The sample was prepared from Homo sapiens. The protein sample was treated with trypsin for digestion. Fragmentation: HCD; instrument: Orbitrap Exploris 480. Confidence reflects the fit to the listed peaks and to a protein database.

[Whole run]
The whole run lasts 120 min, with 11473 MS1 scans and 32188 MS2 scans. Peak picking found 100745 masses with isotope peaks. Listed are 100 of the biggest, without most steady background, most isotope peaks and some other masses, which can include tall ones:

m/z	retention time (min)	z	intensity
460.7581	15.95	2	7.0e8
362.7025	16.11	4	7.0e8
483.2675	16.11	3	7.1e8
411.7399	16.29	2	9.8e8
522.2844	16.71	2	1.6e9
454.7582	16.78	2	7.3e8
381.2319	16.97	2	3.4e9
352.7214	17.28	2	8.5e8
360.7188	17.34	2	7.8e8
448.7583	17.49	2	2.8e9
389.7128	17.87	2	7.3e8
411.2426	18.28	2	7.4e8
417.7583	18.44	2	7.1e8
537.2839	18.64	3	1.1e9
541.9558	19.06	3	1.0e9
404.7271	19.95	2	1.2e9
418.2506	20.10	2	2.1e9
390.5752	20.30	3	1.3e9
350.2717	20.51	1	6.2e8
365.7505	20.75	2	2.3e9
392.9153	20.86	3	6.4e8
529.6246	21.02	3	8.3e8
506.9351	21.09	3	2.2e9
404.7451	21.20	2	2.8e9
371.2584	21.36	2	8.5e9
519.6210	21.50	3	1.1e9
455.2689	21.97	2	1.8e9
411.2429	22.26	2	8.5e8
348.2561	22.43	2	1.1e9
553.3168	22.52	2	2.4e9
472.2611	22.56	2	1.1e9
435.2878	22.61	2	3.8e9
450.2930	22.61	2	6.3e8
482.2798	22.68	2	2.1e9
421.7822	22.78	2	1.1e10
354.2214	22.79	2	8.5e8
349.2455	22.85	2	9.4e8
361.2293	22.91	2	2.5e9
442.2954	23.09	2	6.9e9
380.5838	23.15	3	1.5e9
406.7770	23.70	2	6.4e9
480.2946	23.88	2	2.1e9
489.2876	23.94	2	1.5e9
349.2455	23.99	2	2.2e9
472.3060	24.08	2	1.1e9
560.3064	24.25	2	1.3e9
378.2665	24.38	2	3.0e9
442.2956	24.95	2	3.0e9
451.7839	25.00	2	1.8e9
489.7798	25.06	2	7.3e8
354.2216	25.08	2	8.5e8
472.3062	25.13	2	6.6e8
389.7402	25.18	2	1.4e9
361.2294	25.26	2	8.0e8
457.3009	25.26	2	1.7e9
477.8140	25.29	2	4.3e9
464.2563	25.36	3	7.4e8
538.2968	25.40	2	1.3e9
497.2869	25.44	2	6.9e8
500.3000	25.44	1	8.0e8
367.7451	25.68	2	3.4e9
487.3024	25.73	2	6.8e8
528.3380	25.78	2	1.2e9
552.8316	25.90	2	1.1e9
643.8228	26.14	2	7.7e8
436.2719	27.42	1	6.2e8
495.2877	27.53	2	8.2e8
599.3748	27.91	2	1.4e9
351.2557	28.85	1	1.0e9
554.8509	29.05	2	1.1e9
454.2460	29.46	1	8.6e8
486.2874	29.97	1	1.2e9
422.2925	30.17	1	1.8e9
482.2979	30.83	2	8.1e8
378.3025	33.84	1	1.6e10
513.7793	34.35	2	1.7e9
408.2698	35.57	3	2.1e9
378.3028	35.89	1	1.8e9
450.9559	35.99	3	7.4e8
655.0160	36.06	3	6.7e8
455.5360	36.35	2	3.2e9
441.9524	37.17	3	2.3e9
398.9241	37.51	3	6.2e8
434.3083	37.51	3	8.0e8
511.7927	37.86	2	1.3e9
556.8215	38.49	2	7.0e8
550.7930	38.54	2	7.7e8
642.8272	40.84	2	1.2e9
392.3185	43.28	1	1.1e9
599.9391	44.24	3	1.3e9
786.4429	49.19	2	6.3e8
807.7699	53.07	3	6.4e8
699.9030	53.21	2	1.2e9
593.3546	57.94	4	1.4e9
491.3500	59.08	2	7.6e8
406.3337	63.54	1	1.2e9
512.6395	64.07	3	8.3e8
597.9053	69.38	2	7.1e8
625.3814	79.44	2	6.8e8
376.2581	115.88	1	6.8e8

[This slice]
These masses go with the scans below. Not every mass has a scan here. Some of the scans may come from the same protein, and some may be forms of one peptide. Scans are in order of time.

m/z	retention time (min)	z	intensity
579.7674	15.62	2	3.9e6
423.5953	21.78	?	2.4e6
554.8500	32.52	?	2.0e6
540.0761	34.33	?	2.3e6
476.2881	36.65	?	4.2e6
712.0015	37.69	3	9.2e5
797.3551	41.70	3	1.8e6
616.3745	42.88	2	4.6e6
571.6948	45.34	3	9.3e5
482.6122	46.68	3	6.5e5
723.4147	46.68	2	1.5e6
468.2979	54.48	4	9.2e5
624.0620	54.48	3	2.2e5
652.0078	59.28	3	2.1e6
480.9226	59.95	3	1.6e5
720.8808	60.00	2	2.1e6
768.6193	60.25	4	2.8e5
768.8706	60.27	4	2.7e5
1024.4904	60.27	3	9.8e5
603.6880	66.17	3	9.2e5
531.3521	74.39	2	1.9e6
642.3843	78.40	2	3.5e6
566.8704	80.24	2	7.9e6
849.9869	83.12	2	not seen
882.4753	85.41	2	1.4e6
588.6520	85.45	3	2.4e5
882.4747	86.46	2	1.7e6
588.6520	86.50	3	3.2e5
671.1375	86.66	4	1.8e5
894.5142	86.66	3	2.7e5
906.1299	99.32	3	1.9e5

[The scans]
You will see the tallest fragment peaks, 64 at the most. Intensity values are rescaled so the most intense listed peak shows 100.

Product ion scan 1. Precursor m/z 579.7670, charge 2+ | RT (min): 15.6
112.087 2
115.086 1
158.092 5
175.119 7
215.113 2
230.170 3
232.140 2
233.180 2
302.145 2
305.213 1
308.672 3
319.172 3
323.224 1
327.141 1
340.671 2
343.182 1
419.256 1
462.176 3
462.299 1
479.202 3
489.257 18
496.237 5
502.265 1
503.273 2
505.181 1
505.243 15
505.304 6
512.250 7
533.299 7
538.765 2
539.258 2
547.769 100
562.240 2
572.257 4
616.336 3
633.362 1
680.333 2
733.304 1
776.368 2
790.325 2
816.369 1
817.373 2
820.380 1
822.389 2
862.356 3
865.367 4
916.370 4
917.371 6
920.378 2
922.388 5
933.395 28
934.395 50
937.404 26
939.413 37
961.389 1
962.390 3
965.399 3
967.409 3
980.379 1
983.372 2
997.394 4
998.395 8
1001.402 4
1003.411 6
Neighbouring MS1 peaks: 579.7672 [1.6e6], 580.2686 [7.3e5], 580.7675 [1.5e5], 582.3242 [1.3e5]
Assignments: 112.09 (Imm-R-NH3), 158.09 (y1-NH3), 175.12 (y1), 215.11 (y2-NH3), 232.14 (y2), 302.15 (y3-NH3), 305.21 (intact tag), 319.17 (y3), 419.26 (b2), 462.18 (y4-NH3), 479.20 (y4), 505.30 (a3), 533.30 (b3), 547.77 (p-CH4SO²⁺), 562.24 (y5-CH4SO), 616.34 (b4-CH4SO), 680.33 (b4), 733.30 (y7-CH4SO), 776.37 (b5-CH4SO)
Peptide matches:
* [TMTpro]-GGNM[Oxidation]C[Carbamidomethyl]SGR | 90%
Protein: Scavenger receptor cysteine-rich type 1 protein M130 (CD163, Q86VB7)

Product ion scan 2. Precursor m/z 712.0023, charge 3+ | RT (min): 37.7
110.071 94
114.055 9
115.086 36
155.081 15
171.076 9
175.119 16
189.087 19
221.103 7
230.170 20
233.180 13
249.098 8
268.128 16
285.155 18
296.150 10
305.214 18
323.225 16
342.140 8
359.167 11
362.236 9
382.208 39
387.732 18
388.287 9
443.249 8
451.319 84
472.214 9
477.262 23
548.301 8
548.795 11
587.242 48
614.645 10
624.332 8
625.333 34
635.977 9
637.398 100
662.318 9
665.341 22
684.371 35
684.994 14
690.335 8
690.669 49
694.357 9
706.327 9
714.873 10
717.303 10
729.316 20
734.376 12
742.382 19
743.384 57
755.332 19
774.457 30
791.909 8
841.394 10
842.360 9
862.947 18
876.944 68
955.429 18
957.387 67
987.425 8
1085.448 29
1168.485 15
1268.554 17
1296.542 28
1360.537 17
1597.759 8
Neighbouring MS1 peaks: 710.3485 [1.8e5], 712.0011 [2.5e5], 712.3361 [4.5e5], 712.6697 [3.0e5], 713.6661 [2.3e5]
Assignments: 110.07 (Imm-H), 114.06 (b1), 305.21 (intact tag), 359.17 (int(DSR)), 387.73 (y3²⁺), 443.25 (y4-NH3²⁺), 451.32 (y1), 472.21 (b4), 587.24 (b5), 635.98 (y13³⁺), 637.40 (y2), 690.34 (y8²⁺), 690.67 (p-CH4SO³⁺), 706.33 (p-NH3³⁺), 755.33 (b7), 774.46 (y3), 842.36 (b8), 957.39 (b9), 1085.45 (b10), 1168.49 (b11-CH4SO), 1296.54 (b12-CH4SO), 1360.54 (b12)
Peptide matches:
* [Acetyl]-ADSRDPASDQM[Oxidation]QHWK[TMTpro] | 99%
Protein: Catalase (CAT, P04040)

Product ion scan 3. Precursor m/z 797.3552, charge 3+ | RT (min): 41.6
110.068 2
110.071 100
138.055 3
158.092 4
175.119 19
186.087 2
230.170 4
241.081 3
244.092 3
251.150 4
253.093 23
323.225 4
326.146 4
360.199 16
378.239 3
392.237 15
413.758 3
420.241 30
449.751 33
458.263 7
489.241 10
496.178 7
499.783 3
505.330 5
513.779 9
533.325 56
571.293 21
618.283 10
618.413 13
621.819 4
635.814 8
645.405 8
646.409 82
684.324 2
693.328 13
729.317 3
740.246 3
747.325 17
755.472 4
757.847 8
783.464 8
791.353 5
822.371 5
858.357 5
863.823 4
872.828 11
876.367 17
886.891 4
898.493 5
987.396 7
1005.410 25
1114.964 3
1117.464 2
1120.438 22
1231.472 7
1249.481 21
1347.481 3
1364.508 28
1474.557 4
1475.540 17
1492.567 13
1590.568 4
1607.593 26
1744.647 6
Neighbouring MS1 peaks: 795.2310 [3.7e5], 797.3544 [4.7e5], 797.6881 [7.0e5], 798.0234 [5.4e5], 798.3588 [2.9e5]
Assignments: 110.07 (Imm-H), 158.09 (y1-NH3), 175.12 (y1), 186.09 (int(GQ)), 244.09 (int(DQ)), 251.15 (int(IH)), 253.09 (int(HD)), 360.20 (y3), 392.24 (b4²⁺), 420.24 (b1), 449.75 (b5²⁺), 489.24 (y4), 496.18 (int(HDQD)), 505.33 (a2), 513.78 (b6²⁺), 533.33 (b2), 571.29 (b7²⁺), 618.28 (y5), 618.41 (a3), 635.81 (b8²⁺), 646.41 (b3), 684.32 (b9-H2O²⁺), 693.33 (b9²⁺), 729.32 (y6-H2O), 747.33 (y6), 755.47 (a4), 757.85 (b10²⁺), 783.46 (b4), 791.35 (p-H2O³⁺), 822.37 (b11²⁺), 858.36 (y7-H2O), 863.82 (y14-H2O²⁺), 872.83 (y14²⁺), 876.37 (y7), 886.89 (b12²⁺), 898.49 (b5), 987.40 (y8-H2O), 1005.41 (y8), 1120.44 (y9), 1231.47 (y10-H2O), 1249.48 (y10), 1347.48 (y11-NH3), 1364.51 (y11), 1474.56 (y12-H2O), 1475.54 (y12-NH3), 1492.57 (y12), 1590.57 (y13-NH3), 1607.59 (y13), 1744.65 (y14)
Peptide matches:
* [TMTpro]-DLIHDQDEDEEEEEGQR | 99%
Protein: NSFL1 cofactor p47 (NSFL1C, Q9UNZ2)

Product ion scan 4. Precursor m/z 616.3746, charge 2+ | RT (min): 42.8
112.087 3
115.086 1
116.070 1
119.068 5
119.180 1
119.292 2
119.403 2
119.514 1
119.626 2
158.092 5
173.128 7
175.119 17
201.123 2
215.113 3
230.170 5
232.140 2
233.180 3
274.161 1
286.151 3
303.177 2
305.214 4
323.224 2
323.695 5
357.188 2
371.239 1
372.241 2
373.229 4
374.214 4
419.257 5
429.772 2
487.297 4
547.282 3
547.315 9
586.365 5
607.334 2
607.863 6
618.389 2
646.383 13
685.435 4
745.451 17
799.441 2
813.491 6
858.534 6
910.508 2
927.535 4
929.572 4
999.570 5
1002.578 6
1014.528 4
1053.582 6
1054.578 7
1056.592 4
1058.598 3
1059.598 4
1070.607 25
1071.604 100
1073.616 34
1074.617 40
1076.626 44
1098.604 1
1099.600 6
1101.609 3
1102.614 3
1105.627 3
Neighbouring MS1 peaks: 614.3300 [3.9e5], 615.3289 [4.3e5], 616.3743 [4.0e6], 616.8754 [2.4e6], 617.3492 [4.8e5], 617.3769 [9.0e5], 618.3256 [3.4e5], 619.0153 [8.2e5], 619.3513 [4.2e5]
Assignments: 112.09 (Imm-R-NH3), 158.09 (y1-NH3), 175.12 (y1), 215.11 (y2-NH3), 232.14 (y2), 286.15 (y3-NH3), 303.18 (y3), 305.21 (intact tag), 357.19 (y4-NH3), 374.21 (y4), 419.26 (b1), 487.30 (y5), 547.32 (b2), 586.37 (y6), 607.86 (p-NH3²⁺), 618.39 (a3), 646.38 (b3), 685.44 (y7), 745.45 (b4), 813.49 (y8), 858.53 (b5), 929.57 (b6)
Peptide matches:
* [TMTpro]-NQVVIAAGR | 99%
Protein: Phosphatidylinositol-glycan-specific phospholipase D (GPLD1, P80108)

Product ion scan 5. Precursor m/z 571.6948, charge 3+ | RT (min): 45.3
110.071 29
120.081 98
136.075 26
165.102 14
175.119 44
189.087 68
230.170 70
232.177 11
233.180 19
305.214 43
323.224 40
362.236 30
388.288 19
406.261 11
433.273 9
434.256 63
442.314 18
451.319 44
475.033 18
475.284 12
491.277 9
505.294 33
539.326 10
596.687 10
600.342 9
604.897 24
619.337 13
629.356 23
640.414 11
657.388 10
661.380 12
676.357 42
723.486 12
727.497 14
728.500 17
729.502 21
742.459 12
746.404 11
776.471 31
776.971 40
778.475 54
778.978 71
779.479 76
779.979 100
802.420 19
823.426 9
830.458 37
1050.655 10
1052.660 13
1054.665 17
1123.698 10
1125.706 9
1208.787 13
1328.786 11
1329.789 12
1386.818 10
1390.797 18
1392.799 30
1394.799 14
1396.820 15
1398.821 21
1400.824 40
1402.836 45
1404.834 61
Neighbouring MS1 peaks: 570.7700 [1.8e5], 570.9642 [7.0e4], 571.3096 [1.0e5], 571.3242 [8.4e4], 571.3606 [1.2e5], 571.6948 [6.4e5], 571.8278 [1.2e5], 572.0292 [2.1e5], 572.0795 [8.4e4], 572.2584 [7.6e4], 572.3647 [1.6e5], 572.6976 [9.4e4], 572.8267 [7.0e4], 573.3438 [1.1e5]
Assignments: 305.21 (intact tag), 406.26 (a1), 434.26 (b1), 442.31 (y2²⁺), 451.32 (y1), 505.29 (b2), 604.90 (y5²⁺), 640.41 (y6²⁺), 830.46 (b5), 1208.79 (y5)
Peptide matches:
* [TMTpro]-EAPIDK[TMTpro]K[TMTpro] | 90%
Protein: Myosin regulatory light polypeptide 9 (MYL9, P24844) (or a close relative)

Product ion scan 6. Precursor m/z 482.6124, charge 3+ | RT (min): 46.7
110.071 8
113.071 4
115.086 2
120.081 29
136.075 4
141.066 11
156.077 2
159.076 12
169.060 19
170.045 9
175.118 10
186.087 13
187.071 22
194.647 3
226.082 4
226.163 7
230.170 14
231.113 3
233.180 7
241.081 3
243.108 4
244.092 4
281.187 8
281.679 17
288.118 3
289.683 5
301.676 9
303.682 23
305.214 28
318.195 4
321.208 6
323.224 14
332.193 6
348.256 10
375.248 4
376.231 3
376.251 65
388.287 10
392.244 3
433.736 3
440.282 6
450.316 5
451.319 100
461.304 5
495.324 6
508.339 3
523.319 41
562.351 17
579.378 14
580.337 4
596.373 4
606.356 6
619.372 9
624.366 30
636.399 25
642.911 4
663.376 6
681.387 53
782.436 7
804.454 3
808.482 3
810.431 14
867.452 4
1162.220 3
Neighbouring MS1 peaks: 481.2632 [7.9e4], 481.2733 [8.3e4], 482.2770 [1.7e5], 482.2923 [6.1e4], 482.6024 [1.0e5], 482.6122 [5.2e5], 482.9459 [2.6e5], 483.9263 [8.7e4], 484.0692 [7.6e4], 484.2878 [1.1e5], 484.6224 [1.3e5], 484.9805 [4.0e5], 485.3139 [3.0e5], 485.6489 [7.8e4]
Assignments: 120.08 (Imm-F), 141.07 (int(TG-H2O)), 159.08 (int(TG)), 169.06 (int(GE-H2O)), 186.09 (int(GQ)), 187.07 (int(GE)), 226.08 (int(GEG-H2O)), 226.16 (y1²⁺), 244.09 (int(GEG)), 281.68 (y2-NH3²⁺), 288.12 (int(TGE)), 305.21 (intact tag), 348.26 (a1), 376.25 (b1), 451.32 (y1), 495.32 (a2), 523.32 (b2), 562.35 (y2-NH3), 579.38 (y2), 596.37 (a3), 606.36 (b3-H2O), 619.37 (y3-NH3), 624.37 (b3), 636.40 (y3), 663.38 (b4-H2O), 681.39 (b4), 782.44 (a5), 804.45 (y5-H2O), 810.43 (b5), 867.45 (b6)
Peptide matches:
* [TMTpro]-AFTGEGQK[TMTpro] | 95%
Protein: NSFL1 cofactor p47 (NSFL1C, Q9UNZ2)

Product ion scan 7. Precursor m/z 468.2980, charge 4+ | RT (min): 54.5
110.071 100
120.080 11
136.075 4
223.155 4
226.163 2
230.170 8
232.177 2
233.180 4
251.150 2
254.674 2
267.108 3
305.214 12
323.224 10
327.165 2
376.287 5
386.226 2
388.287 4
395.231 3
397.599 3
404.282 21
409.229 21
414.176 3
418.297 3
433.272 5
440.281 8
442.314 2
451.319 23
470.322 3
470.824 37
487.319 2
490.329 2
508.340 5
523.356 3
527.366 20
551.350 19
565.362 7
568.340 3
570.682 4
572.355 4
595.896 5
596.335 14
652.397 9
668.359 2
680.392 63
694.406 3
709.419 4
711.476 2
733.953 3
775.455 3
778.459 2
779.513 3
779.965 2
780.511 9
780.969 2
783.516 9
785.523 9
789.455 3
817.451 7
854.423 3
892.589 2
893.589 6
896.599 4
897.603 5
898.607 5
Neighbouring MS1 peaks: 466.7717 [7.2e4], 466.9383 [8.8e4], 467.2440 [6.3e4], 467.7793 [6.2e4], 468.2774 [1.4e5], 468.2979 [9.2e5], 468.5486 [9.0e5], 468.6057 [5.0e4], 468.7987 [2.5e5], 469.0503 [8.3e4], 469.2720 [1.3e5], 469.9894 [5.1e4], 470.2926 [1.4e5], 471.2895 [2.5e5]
Assignments: 110.07 (Imm-H), 120.08 (Imm-F), 223.16 (int(HI-CO)), 226.16 (y1²⁺), 251.15 (int(HI)), 267.11 (int(EH)), 305.21 (intact tag), 376.29 (a1), 397.60 (y5³⁺), 404.28 (b1), 409.23 (b4²⁺), 414.18 (int(FEH)), 442.31 (y2²⁺), 451.32 (y1), 470.82 (y3²⁺), 490.33 (int(GK[TMTpro])), 523.36 (a2), 527.37 (y4²⁺), 551.35 (b2), 595.90 (y5²⁺), 652.40 (a3), 680.39 (b3), 733.95 (y7²⁺), 789.46 (a4), 817.45 (b4)
Peptide matches:
* [TMTpro]-VFEHIGK[TMTpro]K[TMTpro] | 99%
Protein: Catalase (CAT, P04040)

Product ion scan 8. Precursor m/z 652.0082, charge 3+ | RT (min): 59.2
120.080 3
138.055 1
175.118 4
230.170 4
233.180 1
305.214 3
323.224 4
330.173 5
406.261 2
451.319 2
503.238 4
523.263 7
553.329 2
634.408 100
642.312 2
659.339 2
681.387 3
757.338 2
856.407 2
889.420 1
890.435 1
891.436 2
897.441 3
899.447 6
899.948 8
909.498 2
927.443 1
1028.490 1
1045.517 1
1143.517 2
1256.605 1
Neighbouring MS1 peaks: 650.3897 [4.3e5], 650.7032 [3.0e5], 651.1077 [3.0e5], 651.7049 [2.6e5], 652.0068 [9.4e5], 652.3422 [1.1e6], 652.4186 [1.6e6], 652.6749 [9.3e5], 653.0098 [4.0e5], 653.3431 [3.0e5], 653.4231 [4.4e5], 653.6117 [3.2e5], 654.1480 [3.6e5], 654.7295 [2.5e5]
Assignments: 120.08 (Imm-F), 175.12 (y1), 305.21 (intact tag), 330.17 (y5²⁺), 406.26 (b1), 503.24 (y4), 523.26 (y9²⁺), 553.33 (b2), 642.31 (y5-NH3), 659.34 (y5), 681.39 (b3), 757.34 (y6-NH3), 856.41 (y7-NH3), 909.50 (b5), 927.44 (y8-NH3), 1028.49 (y9-NH3), 1045.52 (y9), 1143.52 (y10-NH3), 1256.61 (y11-NH3)
Peptide matches:
* [TMTpro]-TFQLDTAVDRPC[Carbamidomethyl]AR | 99%
Protein: Laminin subunit alpha-5 (LAMA5, O15230)

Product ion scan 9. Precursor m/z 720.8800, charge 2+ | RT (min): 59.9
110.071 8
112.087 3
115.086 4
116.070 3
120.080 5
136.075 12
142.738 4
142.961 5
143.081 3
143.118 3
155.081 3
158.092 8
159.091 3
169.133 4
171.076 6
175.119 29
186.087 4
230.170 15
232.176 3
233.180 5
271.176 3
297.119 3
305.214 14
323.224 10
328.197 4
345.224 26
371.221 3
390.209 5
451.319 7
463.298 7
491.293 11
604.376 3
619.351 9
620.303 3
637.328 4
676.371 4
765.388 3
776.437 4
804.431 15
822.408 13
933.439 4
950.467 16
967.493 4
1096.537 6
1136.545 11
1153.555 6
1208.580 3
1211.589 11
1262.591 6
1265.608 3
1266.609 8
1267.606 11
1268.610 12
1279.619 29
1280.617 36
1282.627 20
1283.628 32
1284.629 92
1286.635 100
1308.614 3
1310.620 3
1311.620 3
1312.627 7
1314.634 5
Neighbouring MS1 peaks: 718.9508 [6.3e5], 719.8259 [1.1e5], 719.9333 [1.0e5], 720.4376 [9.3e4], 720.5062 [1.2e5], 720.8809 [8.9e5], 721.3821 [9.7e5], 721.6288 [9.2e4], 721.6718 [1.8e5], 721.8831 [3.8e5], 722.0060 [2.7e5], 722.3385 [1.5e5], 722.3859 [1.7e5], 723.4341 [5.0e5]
Assignments: 112.09 (Imm-R-NH3), 136.08 (Imm-Y), 158.09 (y1-NH3), 159.09 (Imm-W), 175.12 (y1), 271.18 (y2-NH3), 305.21 (intact tag), 328.20 (y3-NH3), 345.22 (y3), 463.30 (a1), 491.29 (b1), 619.35 (b2), 620.30 (y5-NH3), 637.33 (y5), 676.37 (b3), 765.39 (y6), 776.44 (a4), 804.43 (b4), 822.41 (y7), 933.44 (y8-NH3), 950.47 (y8), 967.49 (b5), 1096.54 (b6), 1153.56 (b7)
Peptide matches:
* [TMTpro]-WQGQYEGLR | 99%
Protein: Laminin subunit alpha-5 (LAMA5, O15230)

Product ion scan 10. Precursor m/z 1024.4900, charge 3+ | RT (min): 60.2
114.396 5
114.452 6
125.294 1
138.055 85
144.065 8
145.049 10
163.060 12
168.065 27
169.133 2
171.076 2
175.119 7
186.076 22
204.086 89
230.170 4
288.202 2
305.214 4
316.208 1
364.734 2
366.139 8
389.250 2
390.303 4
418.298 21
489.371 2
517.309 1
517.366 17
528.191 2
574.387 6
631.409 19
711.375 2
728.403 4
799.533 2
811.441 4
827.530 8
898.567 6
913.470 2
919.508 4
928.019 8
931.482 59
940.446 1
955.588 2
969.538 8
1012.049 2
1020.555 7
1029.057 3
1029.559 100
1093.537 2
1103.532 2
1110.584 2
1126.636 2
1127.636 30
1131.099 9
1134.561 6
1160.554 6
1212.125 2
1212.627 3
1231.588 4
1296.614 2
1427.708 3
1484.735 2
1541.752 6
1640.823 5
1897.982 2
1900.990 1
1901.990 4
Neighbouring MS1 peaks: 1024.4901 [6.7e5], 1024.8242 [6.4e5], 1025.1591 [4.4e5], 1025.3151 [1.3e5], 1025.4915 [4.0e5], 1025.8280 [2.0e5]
Assignments: 138.06 (ox HexNAc fragment), 144.07 (ox HexNAc fragment), 168.07 (ox HexNAc-2H2O), 175.12 (y1), 186.08 (ox HexNAc-H2O), 204.09 (ox HexNAc), 288.20 (y2), 305.21 (intact tag), 366.14 (ox HexHexNAc), 389.25 (y3), 390.30 (a1), 418.30 (b1), 489.37 (a2), 517.31 (y4), 517.37 (b2), 528.19 (ox Hex2HexNAc), 574.39 (b3), 631.41 (b4), 711.38 (y6-NH3), 728.40 (y6), 799.53 (a6), 827.53 (b6), 898.57 (b7), 928.02 (Y0²⁺), 940.45 (y9-NH3), 955.59 (b8), 1029.56 (Y1²⁺), 1127.64 (b10), 1131.10 (Y2²⁺), 1212.13 (Y3²⁺), 1212.63 (Y3²⁺ isotope)
Peptide matches:
* [TMTpro]-LVGGPVAGGDPN[Glycan:HexNAc2Hex5]QTIR | 90%
Protein: Laminin subunit alpha-5 (LAMA5, O15230)

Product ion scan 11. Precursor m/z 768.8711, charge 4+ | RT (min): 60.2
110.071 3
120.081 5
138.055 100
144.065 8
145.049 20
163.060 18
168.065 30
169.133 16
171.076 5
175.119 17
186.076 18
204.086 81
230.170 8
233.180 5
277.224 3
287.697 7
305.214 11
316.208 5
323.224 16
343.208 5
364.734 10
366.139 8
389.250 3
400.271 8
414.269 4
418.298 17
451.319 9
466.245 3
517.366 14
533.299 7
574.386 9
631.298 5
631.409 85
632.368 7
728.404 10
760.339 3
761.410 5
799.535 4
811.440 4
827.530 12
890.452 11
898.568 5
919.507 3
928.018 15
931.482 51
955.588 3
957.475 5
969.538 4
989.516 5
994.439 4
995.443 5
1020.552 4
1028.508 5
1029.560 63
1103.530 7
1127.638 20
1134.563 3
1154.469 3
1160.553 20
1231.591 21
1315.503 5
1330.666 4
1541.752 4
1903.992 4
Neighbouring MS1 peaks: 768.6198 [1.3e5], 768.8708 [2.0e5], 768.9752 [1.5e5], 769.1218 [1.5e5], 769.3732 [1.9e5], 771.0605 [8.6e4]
Assignments: 138.06 (ox HexNAc fragment), 144.07 (ox HexNAc fragment), 168.07 (ox HexNAc-2H2O), 175.12 (y1), 186.08 (ox HexNAc-H2O), 204.09 (ox HexNAc), 305.21 (intact tag), 366.14 (ox HexHexNAc), 389.25 (y3), 418.30 (b1), 517.37 (b2), 574.39 (b3), 631.41 (b4), 728.40 (y6), 799.54 (a6), 827.53 (b6), 898.57 (b7), 928.02 (Y0²⁺), 955.59 (b8), 957.48 (y9), 1028.51 (y10), 1029.56 (Y1²⁺), 1127.64 (b10)
Peptide matches:
* [TMTpro]-LVGGPVAGGDPN[Glycan:HexNAc2Hex5]QTIR with an M+1 precursor | 90%
Protein: Laminin subunit alpha-5 (LAMA5, O15230)

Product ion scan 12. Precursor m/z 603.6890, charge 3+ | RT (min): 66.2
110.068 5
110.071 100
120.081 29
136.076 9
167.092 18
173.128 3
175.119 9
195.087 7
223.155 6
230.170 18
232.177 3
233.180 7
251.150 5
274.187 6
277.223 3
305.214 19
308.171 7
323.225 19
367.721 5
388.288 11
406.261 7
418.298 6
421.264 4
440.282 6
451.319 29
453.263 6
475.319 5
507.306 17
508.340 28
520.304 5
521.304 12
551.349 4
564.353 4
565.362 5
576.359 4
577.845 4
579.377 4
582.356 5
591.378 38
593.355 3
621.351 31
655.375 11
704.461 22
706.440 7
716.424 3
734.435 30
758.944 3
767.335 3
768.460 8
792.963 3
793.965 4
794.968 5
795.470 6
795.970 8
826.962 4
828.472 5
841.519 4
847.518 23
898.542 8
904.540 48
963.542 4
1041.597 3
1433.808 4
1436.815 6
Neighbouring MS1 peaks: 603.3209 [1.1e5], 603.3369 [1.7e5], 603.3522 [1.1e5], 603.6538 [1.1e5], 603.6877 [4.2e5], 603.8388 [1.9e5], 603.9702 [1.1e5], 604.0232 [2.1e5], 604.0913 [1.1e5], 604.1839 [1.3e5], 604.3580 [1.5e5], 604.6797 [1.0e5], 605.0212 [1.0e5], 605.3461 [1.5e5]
Assignments: 110.07 (Imm-H), 167.09 (int(GH-CO)), 195.09 (int(GH)), 223.16 (int(HL-CO)), 251.15 (int(HL)), 305.21 (intact tag), 308.17 (int(LGH)), 406.26 (b1), 421.26 (y5-CH4SO²⁺), 451.32 (y1), 453.26 (y5²⁺), 508.34 (y2), 520.30 (b2), 521.30 (b7²⁺), 577.85 (b8²⁺), 582.36 (p-CH4SO³⁺), 591.38 (y3-CH4SO), 593.36 (a3), 621.35 (b3), 655.38 (y3), 704.46 (y4-CH4SO), 706.44 (a4), 716.42 (b4-H2O), 734.44 (b4), 768.46 (y4), 841.52 (y5-CH4SO), 847.52 (b5), 898.54 (y6-CH4SO), 904.54 (b6), 1041.60 (b7)
Peptide matches:
* [TMTpro]-TNTLLGHLM[Oxidation]GK[TMTpro] | 99%
Protein: Laminin subunit alpha-5 (LAMA5, O15230)

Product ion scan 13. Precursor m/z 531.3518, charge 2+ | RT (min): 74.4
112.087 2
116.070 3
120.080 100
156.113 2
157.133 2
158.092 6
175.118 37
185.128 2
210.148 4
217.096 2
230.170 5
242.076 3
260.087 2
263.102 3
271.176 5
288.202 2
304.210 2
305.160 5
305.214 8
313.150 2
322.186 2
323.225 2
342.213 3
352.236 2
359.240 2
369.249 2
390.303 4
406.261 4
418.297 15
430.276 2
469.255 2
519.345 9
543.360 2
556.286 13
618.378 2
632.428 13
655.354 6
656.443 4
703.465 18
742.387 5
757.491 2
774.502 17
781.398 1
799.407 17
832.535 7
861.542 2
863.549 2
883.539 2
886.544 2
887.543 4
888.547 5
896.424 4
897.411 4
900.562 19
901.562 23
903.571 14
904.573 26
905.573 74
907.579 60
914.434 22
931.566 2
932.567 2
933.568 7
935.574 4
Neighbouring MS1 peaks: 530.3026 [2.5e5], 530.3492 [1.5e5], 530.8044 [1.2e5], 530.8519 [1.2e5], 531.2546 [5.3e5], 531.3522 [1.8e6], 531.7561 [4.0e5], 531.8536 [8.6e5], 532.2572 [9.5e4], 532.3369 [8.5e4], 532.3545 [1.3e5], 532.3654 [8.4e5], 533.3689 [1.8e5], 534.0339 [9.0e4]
Assignments: 112.09 (Imm-R-NH3), 158.09 (y1-NH3), 175.12 (y1), 271.18 (y2-NH3), 288.20 (y2), 305.21 (intact tag), 342.21 (y3-NH3), 359.24 (y3), 406.26 (b1), 430.28 (y4), 519.35 (b2), 543.36 (y5), 632.43 (b3), 656.44 (y6), 703.47 (b4), 774.50 (b5)
Peptide matches:
* [TMTpro]-TLLAAIR | 99%
Protein: Laminin subunit alpha-5 (LAMA5, O15230)

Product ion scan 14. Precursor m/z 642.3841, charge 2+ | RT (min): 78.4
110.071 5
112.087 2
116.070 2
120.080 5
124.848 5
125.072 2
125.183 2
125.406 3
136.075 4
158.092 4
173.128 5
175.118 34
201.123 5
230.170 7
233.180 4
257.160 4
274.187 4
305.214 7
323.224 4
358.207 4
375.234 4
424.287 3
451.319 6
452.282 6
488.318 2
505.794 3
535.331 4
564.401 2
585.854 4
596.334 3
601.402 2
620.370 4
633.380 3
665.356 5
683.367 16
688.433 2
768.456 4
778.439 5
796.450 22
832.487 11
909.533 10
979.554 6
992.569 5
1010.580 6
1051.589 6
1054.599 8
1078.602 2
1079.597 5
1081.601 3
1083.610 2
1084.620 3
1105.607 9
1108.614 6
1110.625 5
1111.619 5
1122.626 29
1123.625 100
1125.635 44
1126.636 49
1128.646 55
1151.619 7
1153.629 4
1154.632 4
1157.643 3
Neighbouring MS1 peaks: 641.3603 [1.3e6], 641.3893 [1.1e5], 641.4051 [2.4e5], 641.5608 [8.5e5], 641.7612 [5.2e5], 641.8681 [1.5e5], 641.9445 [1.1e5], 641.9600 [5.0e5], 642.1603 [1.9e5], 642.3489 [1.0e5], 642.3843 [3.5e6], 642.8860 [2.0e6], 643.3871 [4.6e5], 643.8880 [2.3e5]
Assignments: 112.09 (Imm-R-NH3), 120.08 (Imm-F), 158.09 (y1-NH3), 175.12 (y1), 257.16 (y2-NH3), 274.19 (y2), 305.21 (intact tag), 358.21 (y3-NH3), 375.23 (y3), 424.29 (a1), 452.28 (b1), 488.32 (y4), 596.33 (b3), 601.40 (y5), 633.38 (p-H2O²⁺), 665.36 (b4-H2O), 683.37 (b4), 688.43 (y6), 768.46 (a5), 778.44 (b5-H2O), 796.45 (b5), 832.49 (y8), 909.53 (b6), 992.57 (b7-H2O), 1010.58 (b7)
Peptide matches:
* [TMTpro]-FGSSLITVR | 99%
Protein: Phosphatidylinositol-glycan-specific phospholipase D (GPLD1, P80108)

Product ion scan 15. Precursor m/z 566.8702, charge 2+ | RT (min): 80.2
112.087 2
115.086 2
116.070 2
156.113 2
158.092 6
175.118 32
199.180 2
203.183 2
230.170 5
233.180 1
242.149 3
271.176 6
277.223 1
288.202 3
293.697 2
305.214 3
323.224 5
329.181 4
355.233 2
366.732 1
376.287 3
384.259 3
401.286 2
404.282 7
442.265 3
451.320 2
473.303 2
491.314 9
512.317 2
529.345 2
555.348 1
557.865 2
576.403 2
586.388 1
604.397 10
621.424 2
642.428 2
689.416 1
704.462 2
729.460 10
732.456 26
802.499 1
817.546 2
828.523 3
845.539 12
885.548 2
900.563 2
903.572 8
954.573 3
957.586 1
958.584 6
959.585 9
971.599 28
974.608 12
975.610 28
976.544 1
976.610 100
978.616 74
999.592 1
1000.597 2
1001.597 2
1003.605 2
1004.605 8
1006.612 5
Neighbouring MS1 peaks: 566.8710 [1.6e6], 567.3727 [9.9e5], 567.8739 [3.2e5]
Assignments: 112.09 (Imm-R-NH3), 158.09 (y1-NH3), 175.12 (y1), 271.18 (y2-NH3), 288.20 (y2), 305.21 (intact tag), 329.18 (int(SLQ)), 355.23 (int(LQL)), 376.29 (a1), 384.26 (y3-NH3), 401.29 (y3), 404.28 (b1), 442.27 (int(SLQL)), 473.30 (b2-H2O), 491.31 (b2), 512.32 (y4-NH3), 529.35 (y4), 557.87 (p-H2O²⁺), 576.40 (a3), 586.39 (b3-H2O), 604.40 (b3), 642.43 (y5), 704.46 (a4), 729.46 (y6), 732.46 (b4), 817.55 (a5), 845.54 (b5)
Peptide matches:
* [TMTpro]-VSLQLLR | 99%
Protein: Laminin subunit alpha-5 (LAMA5, O15230)

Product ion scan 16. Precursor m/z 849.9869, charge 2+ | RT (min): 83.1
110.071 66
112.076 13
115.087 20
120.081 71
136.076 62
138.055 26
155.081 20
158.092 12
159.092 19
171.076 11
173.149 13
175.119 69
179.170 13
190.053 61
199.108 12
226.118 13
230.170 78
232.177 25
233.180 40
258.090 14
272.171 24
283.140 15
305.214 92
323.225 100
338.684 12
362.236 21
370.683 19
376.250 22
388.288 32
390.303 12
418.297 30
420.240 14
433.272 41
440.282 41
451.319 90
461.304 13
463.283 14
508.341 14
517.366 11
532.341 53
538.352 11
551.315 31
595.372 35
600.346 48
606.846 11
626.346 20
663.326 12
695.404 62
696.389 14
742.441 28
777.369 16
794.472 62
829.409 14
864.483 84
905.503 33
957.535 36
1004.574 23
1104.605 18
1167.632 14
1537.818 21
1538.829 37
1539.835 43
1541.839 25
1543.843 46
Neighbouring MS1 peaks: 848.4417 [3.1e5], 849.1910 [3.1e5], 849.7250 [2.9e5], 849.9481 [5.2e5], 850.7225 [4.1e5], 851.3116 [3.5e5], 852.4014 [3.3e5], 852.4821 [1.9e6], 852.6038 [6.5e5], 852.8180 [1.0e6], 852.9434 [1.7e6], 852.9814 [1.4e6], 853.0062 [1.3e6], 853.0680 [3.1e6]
Assignments: 120.08 (Imm-F), 136.08 (Imm-Y), 305.21 (intact tag), 362.24 (b1), 433.27 (b2), 451.32 (y1), 532.34 (b3), 538.35 (y2), 595.37 (y3), 695.40 (b4), 742.44 (y4), 794.47 (b5), 905.50 (y5), 957.54 (b6), 1004.57 (y6), 1104.61 (b7), 1167.63 (y7)
Peptide matches:
* [TMTpro]-GAVYVYFGSK[TMTpro] | 99%
Protein: Phosphatidylinositol-glycan-specific phospholipase D (GPLD1, P80108)

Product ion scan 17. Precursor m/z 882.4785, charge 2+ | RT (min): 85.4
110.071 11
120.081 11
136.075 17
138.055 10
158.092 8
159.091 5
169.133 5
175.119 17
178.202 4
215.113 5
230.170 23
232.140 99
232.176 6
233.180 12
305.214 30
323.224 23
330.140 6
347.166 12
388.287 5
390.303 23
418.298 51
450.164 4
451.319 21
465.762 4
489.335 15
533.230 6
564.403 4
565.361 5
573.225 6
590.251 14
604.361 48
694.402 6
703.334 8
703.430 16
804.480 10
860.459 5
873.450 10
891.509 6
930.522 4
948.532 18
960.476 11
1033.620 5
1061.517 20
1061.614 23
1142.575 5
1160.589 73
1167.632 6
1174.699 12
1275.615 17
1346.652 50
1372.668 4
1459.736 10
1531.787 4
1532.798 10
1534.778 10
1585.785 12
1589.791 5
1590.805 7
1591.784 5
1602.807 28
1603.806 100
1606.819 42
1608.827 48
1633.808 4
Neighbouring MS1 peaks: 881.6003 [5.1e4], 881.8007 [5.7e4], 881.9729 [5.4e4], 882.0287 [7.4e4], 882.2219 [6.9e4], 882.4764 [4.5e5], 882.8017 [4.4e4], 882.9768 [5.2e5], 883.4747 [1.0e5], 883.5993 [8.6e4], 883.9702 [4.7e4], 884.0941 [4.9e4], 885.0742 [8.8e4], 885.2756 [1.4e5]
Assignments: 158.09 (y1-NH3), 175.12 (y1), 215.11 (y2-NH3), 232.14 (y2), 305.21 (intact tag), 330.14 (y3-NH3), 347.17 (y3), 390.30 (a1), 418.30 (b1), 489.34 (b2), 533.23 (y5), 573.23 (y6-NH3), 590.25 (y6), 604.36 (b3), 703.33 (y7), 703.43 (b4), 804.48 (b5), 891.51 (b6), 930.52 (b7-H2O), 948.53 (b7), 960.48 (y10), 1033.62 (a8), 1061.52 (y11), 1061.61 (b8), 1142.58 (y12-H2O), 1160.59 (y12), 1174.70 (b9), 1275.62 (y13), 1346.65 (y14), 1532.80 (b13)
Peptide matches:
* [TMTpro]-IADVTSGLIGGEDGR | 99%
Protein: Phosphatidylinositol-glycan-specific phospholipase D (GPLD1, P80108)

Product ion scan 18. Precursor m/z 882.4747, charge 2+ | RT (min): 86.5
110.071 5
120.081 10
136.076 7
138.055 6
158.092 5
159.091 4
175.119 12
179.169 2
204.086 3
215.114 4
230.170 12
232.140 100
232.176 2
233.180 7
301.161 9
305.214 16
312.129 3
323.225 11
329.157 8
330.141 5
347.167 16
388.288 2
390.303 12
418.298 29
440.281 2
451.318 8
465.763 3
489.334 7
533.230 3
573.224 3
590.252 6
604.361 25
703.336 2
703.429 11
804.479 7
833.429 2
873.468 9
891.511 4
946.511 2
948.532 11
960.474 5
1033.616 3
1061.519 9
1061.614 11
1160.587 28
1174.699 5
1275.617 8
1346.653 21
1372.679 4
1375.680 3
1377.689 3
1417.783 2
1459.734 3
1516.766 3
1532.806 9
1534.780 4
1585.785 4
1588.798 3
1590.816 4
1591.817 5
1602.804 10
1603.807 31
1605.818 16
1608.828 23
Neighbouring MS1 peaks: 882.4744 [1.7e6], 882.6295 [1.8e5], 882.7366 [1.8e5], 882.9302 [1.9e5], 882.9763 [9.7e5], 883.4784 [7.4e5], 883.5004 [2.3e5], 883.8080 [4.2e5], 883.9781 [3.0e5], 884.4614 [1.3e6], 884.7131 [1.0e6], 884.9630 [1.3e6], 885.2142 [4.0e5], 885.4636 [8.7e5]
Same precursor as scan 17. Shared peaks include that scan's y5, y6, y7, y10, y11, y12, y13 and y14.
Assignments: 158.09 (y1-NH3), 175.12 (y1), 215.11 (y2-NH3), 232.14 (y2), 305.21 (intact tag), 329.16 (y3-H2O), 330.14 (y3-NH3), 347.17 (y3), 390.30 (a1), 418.30 (b1), 489.33 (b2), 533.23 (y5), 573.22 (y6-NH3), 590.25 (y6), 604.36 (b3), 703.34 (y7), 703.43 (b4), 804.48 (b5), 873.47 (p-H2O²⁺), 891.51 (b6), 948.53 (b7), 960.47 (y10), 1033.62 (a8), 1061.52 (y11), 1061.61 (b8), 1160.59 (y12), 1174.70 (b9), 1275.62 (y13), 1346.65 (y14), 1417.78 (b12), 1532.81 (b13)
Peptide matches:
* [TMTpro]-IADVTSGLIGGEDGR | 99%
Protein: Phosphatidylinositol-glycan-specific phospholipase D (GPLD1, P80108)

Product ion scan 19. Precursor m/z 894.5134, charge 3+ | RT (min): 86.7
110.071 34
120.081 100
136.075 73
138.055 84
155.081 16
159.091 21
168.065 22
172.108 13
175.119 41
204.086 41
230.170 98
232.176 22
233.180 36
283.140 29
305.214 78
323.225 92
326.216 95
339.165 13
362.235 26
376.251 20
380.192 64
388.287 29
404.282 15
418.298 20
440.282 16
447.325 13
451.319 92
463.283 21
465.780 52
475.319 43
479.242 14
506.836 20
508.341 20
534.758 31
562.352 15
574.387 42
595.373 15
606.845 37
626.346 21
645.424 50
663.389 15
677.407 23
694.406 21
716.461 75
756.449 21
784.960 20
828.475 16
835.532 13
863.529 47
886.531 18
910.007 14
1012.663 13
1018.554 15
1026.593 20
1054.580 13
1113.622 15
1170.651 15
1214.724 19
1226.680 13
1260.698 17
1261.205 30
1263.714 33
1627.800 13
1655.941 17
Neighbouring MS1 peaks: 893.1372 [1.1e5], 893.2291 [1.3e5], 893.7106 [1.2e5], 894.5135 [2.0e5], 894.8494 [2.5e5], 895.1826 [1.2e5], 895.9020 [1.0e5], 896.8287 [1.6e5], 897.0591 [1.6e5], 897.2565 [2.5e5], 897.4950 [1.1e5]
Assignments: 120.08 (Imm-F), 136.08 (Imm-Y), 305.21 (intact tag), 362.24 (b1), 447.33 (a2), 451.32 (y1), 475.32 (b2), 506.84 (y3²⁺), 562.35 (y2-H2O), 574.39 (b3), 645.42 (b4), 716.46 (b5), 756.45 (y8²⁺), 784.96 (y9²⁺), 828.48 (y10²⁺), 835.53 (a6), 863.53 (b6), 910.01 (y11²⁺), 1012.66 (y3), 1026.59 (b7), 1054.58 (y14²⁺), 1113.62 (b8), 1170.65 (b9), 1214.72 (y5), 1655.94 (y10)
Peptide matches:
* [TMTpro]-GIVAAFYSGPSLSDK[TMTpro]EK[TMTpro] | 99%
Protein: Phosphatidylinositol-glycan-specific phospholipase D (GPLD1, P80108)

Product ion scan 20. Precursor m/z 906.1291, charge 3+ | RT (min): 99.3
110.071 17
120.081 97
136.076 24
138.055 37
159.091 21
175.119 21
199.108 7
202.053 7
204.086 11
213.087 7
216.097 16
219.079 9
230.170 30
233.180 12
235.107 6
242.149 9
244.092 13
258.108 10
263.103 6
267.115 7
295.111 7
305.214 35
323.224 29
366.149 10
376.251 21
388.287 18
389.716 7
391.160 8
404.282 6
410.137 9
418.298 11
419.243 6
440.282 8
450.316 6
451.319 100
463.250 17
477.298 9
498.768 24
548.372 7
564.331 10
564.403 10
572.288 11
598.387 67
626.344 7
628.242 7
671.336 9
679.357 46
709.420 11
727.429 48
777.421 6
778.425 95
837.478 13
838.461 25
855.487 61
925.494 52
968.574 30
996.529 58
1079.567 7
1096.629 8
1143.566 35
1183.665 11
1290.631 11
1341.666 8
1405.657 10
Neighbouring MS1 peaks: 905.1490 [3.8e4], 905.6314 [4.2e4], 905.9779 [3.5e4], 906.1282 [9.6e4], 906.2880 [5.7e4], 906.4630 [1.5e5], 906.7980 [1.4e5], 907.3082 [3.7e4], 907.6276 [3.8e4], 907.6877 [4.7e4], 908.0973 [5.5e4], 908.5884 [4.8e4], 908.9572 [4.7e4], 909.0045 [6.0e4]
Assignments: 120.08 (Imm-F), 216.10 (int(QS)), 219.08 (int(AM[Oxidation])), 235.11 (int(FD-CO)), 242.15 (int(QI)), 244.09 (int(DQ)), 258.11 (int(QE)), 263.10 (int(FD)), 267.12 (int(M[Oxidation]F-CO)), 295.11 (int(M[Oxidation]F)), 305.21 (intact tag), 366.15 (int(FAM[Oxidation])), 376.25 (b1), 391.16 (int(FDQ)), 410.14 (int(M[Oxidation]FD)), 419.24 (y4-H2O²⁺), 451.32 (y1), 477.30 (b2), 564.33 (b3), 598.39 (y2), 679.36 (b4), 709.42 (y3-H2O), 727.43 (y3), 778.43 (b5), 837.48 (y4-H2O), 838.46 (y4-NH3), 855.49 (y4), 925.49 (b6), 968.57 (y5), 996.53 (b7), 1079.57 (b8-CH4SO), 1096.63 (y6), 1143.57 (b8), 1183.67 (y7), 1290.63 (b9), 1341.67 (b10-CH4SO), 1405.66 (b10)
Peptide matches:
* [TMTpro]-ATSN[Deamidated]VFAM[Oxidation]FDQSQIQEFK[TMTpro] | 99%
Protein: Myosin regulatory light polypeptide 9 (MYL9, P24844) (or a close relative)

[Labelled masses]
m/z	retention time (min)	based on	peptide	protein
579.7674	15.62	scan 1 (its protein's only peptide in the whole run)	[TMTpro]-GGNM[Oxidation]C[Carbamidomethyl]SGR	CD163 (rests on one peptide)
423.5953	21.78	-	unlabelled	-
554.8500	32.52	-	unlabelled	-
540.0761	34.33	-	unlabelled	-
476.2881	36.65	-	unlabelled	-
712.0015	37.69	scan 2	[Acetyl]-ADSRDPASDQM[Oxidation]QHWK[TMTpro]	CAT
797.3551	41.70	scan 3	[TMTpro]-DLIHDQDEDEEEEEGQR	NSFL1C
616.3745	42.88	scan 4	[TMTpro]-NQVVIAAGR	GPLD1
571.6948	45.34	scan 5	[TMTpro]-EAPIDK[TMTpro]K[TMTpro]	MYL9 (or a close relative)
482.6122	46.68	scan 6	[TMTpro]-AFTGEGQK[TMTpro]	NSFL1C
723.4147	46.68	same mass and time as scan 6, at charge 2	[TMTpro]-AFTGEGQK[TMTpro]	NSFL1C
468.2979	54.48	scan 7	[TMTpro]-VFEHIGK[TMTpro]K[TMTpro]	CAT
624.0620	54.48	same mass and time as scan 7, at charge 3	[TMTpro]-VFEHIGK[TMTpro]K[TMTpro]	CAT
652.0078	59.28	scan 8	[TMTpro]-TFQLDTAVDRPC[Carbamidomethyl]AR	LAMA5
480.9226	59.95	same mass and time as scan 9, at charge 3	[TMTpro]-WQGQYEGLR	LAMA5
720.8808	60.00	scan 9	[TMTpro]-WQGQYEGLR	LAMA5
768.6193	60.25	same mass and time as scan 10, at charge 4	[TMTpro]-LVGGPVAGGDPN[Glycan:HexNAc2Hex5]QTIR	LAMA5
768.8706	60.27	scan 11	[TMTpro]-LVGGPVAGGDPN[Glycan:HexNAc2Hex5]QTIR with an M+1 precursor	LAMA5
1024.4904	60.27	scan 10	[TMTpro]-LVGGPVAGGDPN[Glycan:HexNAc2Hex5]QTIR	LAMA5
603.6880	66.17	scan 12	[TMTpro]-TNTLLGHLM[Oxidation]GK[TMTpro]	LAMA5
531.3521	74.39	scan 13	[TMTpro]-TLLAAIR	LAMA5
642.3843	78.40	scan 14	[TMTpro]-FGSSLITVR	GPLD1
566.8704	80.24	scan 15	[TMTpro]-VSLQLLR	LAMA5
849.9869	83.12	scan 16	[TMTpro]-GAVYVYFGSK[TMTpro]	GPLD1
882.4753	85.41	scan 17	[TMTpro]-IADVTSGLIGGEDGR	GPLD1
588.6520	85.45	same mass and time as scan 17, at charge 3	[TMTpro]-IADVTSGLIGGEDGR	GPLD1
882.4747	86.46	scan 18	[TMTpro]-IADVTSGLIGGEDGR	GPLD1
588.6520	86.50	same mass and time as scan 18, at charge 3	[TMTpro]-IADVTSGLIGGEDGR	GPLD1
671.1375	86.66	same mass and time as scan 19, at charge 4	[TMTpro]-GIVAAFYSGPSLSDK[TMTpro]EK[TMTpro]	GPLD1
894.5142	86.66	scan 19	[TMTpro]-GIVAAFYSGPSLSDK[TMTpro]EK[TMTpro]	GPLD1
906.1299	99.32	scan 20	[TMTpro]-ATSN[Deamidated]VFAM[Oxidation]FDQSQIQEFK[TMTpro]	MYL9 (or a close relative)

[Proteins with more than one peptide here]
- Scans 2 and 7: 2 peptides of Catalase (CAT, P04040). These scans cover residues 2-16 and 99-106 of its 527 residues.
- Scans 3 and 6: 2 peptides of NSFL1 cofactor p47 (NSFL1C, Q9UNZ2). These scans cover residues 77-93 and 252-259 of its 370 residues.
- Scans 4, 14, 16, 17, 18 and 19: 5 peptides of Phosphatidylinositol-glycan-specific phospholipase D (GPLD1, P80108). These scans cover residues 483-492, 545-561, 743-757, 800-808 and 813-821 of its 840 residues.
- Scans 5 and 20: 2 peptides of Myosin regulatory light polypeptide 9 (MYL9, P24844). These scans cover residues 18-35 and 145-151 of its 172 residues. Each could also come from a close relative.
- Scans 8, 9, 10, 11, 12, 13 and 15: 6 peptides of Laminin subunit alpha-5 (LAMA5, O15230). These scans cover residues 84-99, 266-276, 2277-2283, 2660-2668, 2918-2931 and 3181-3187 of its 3695 residues.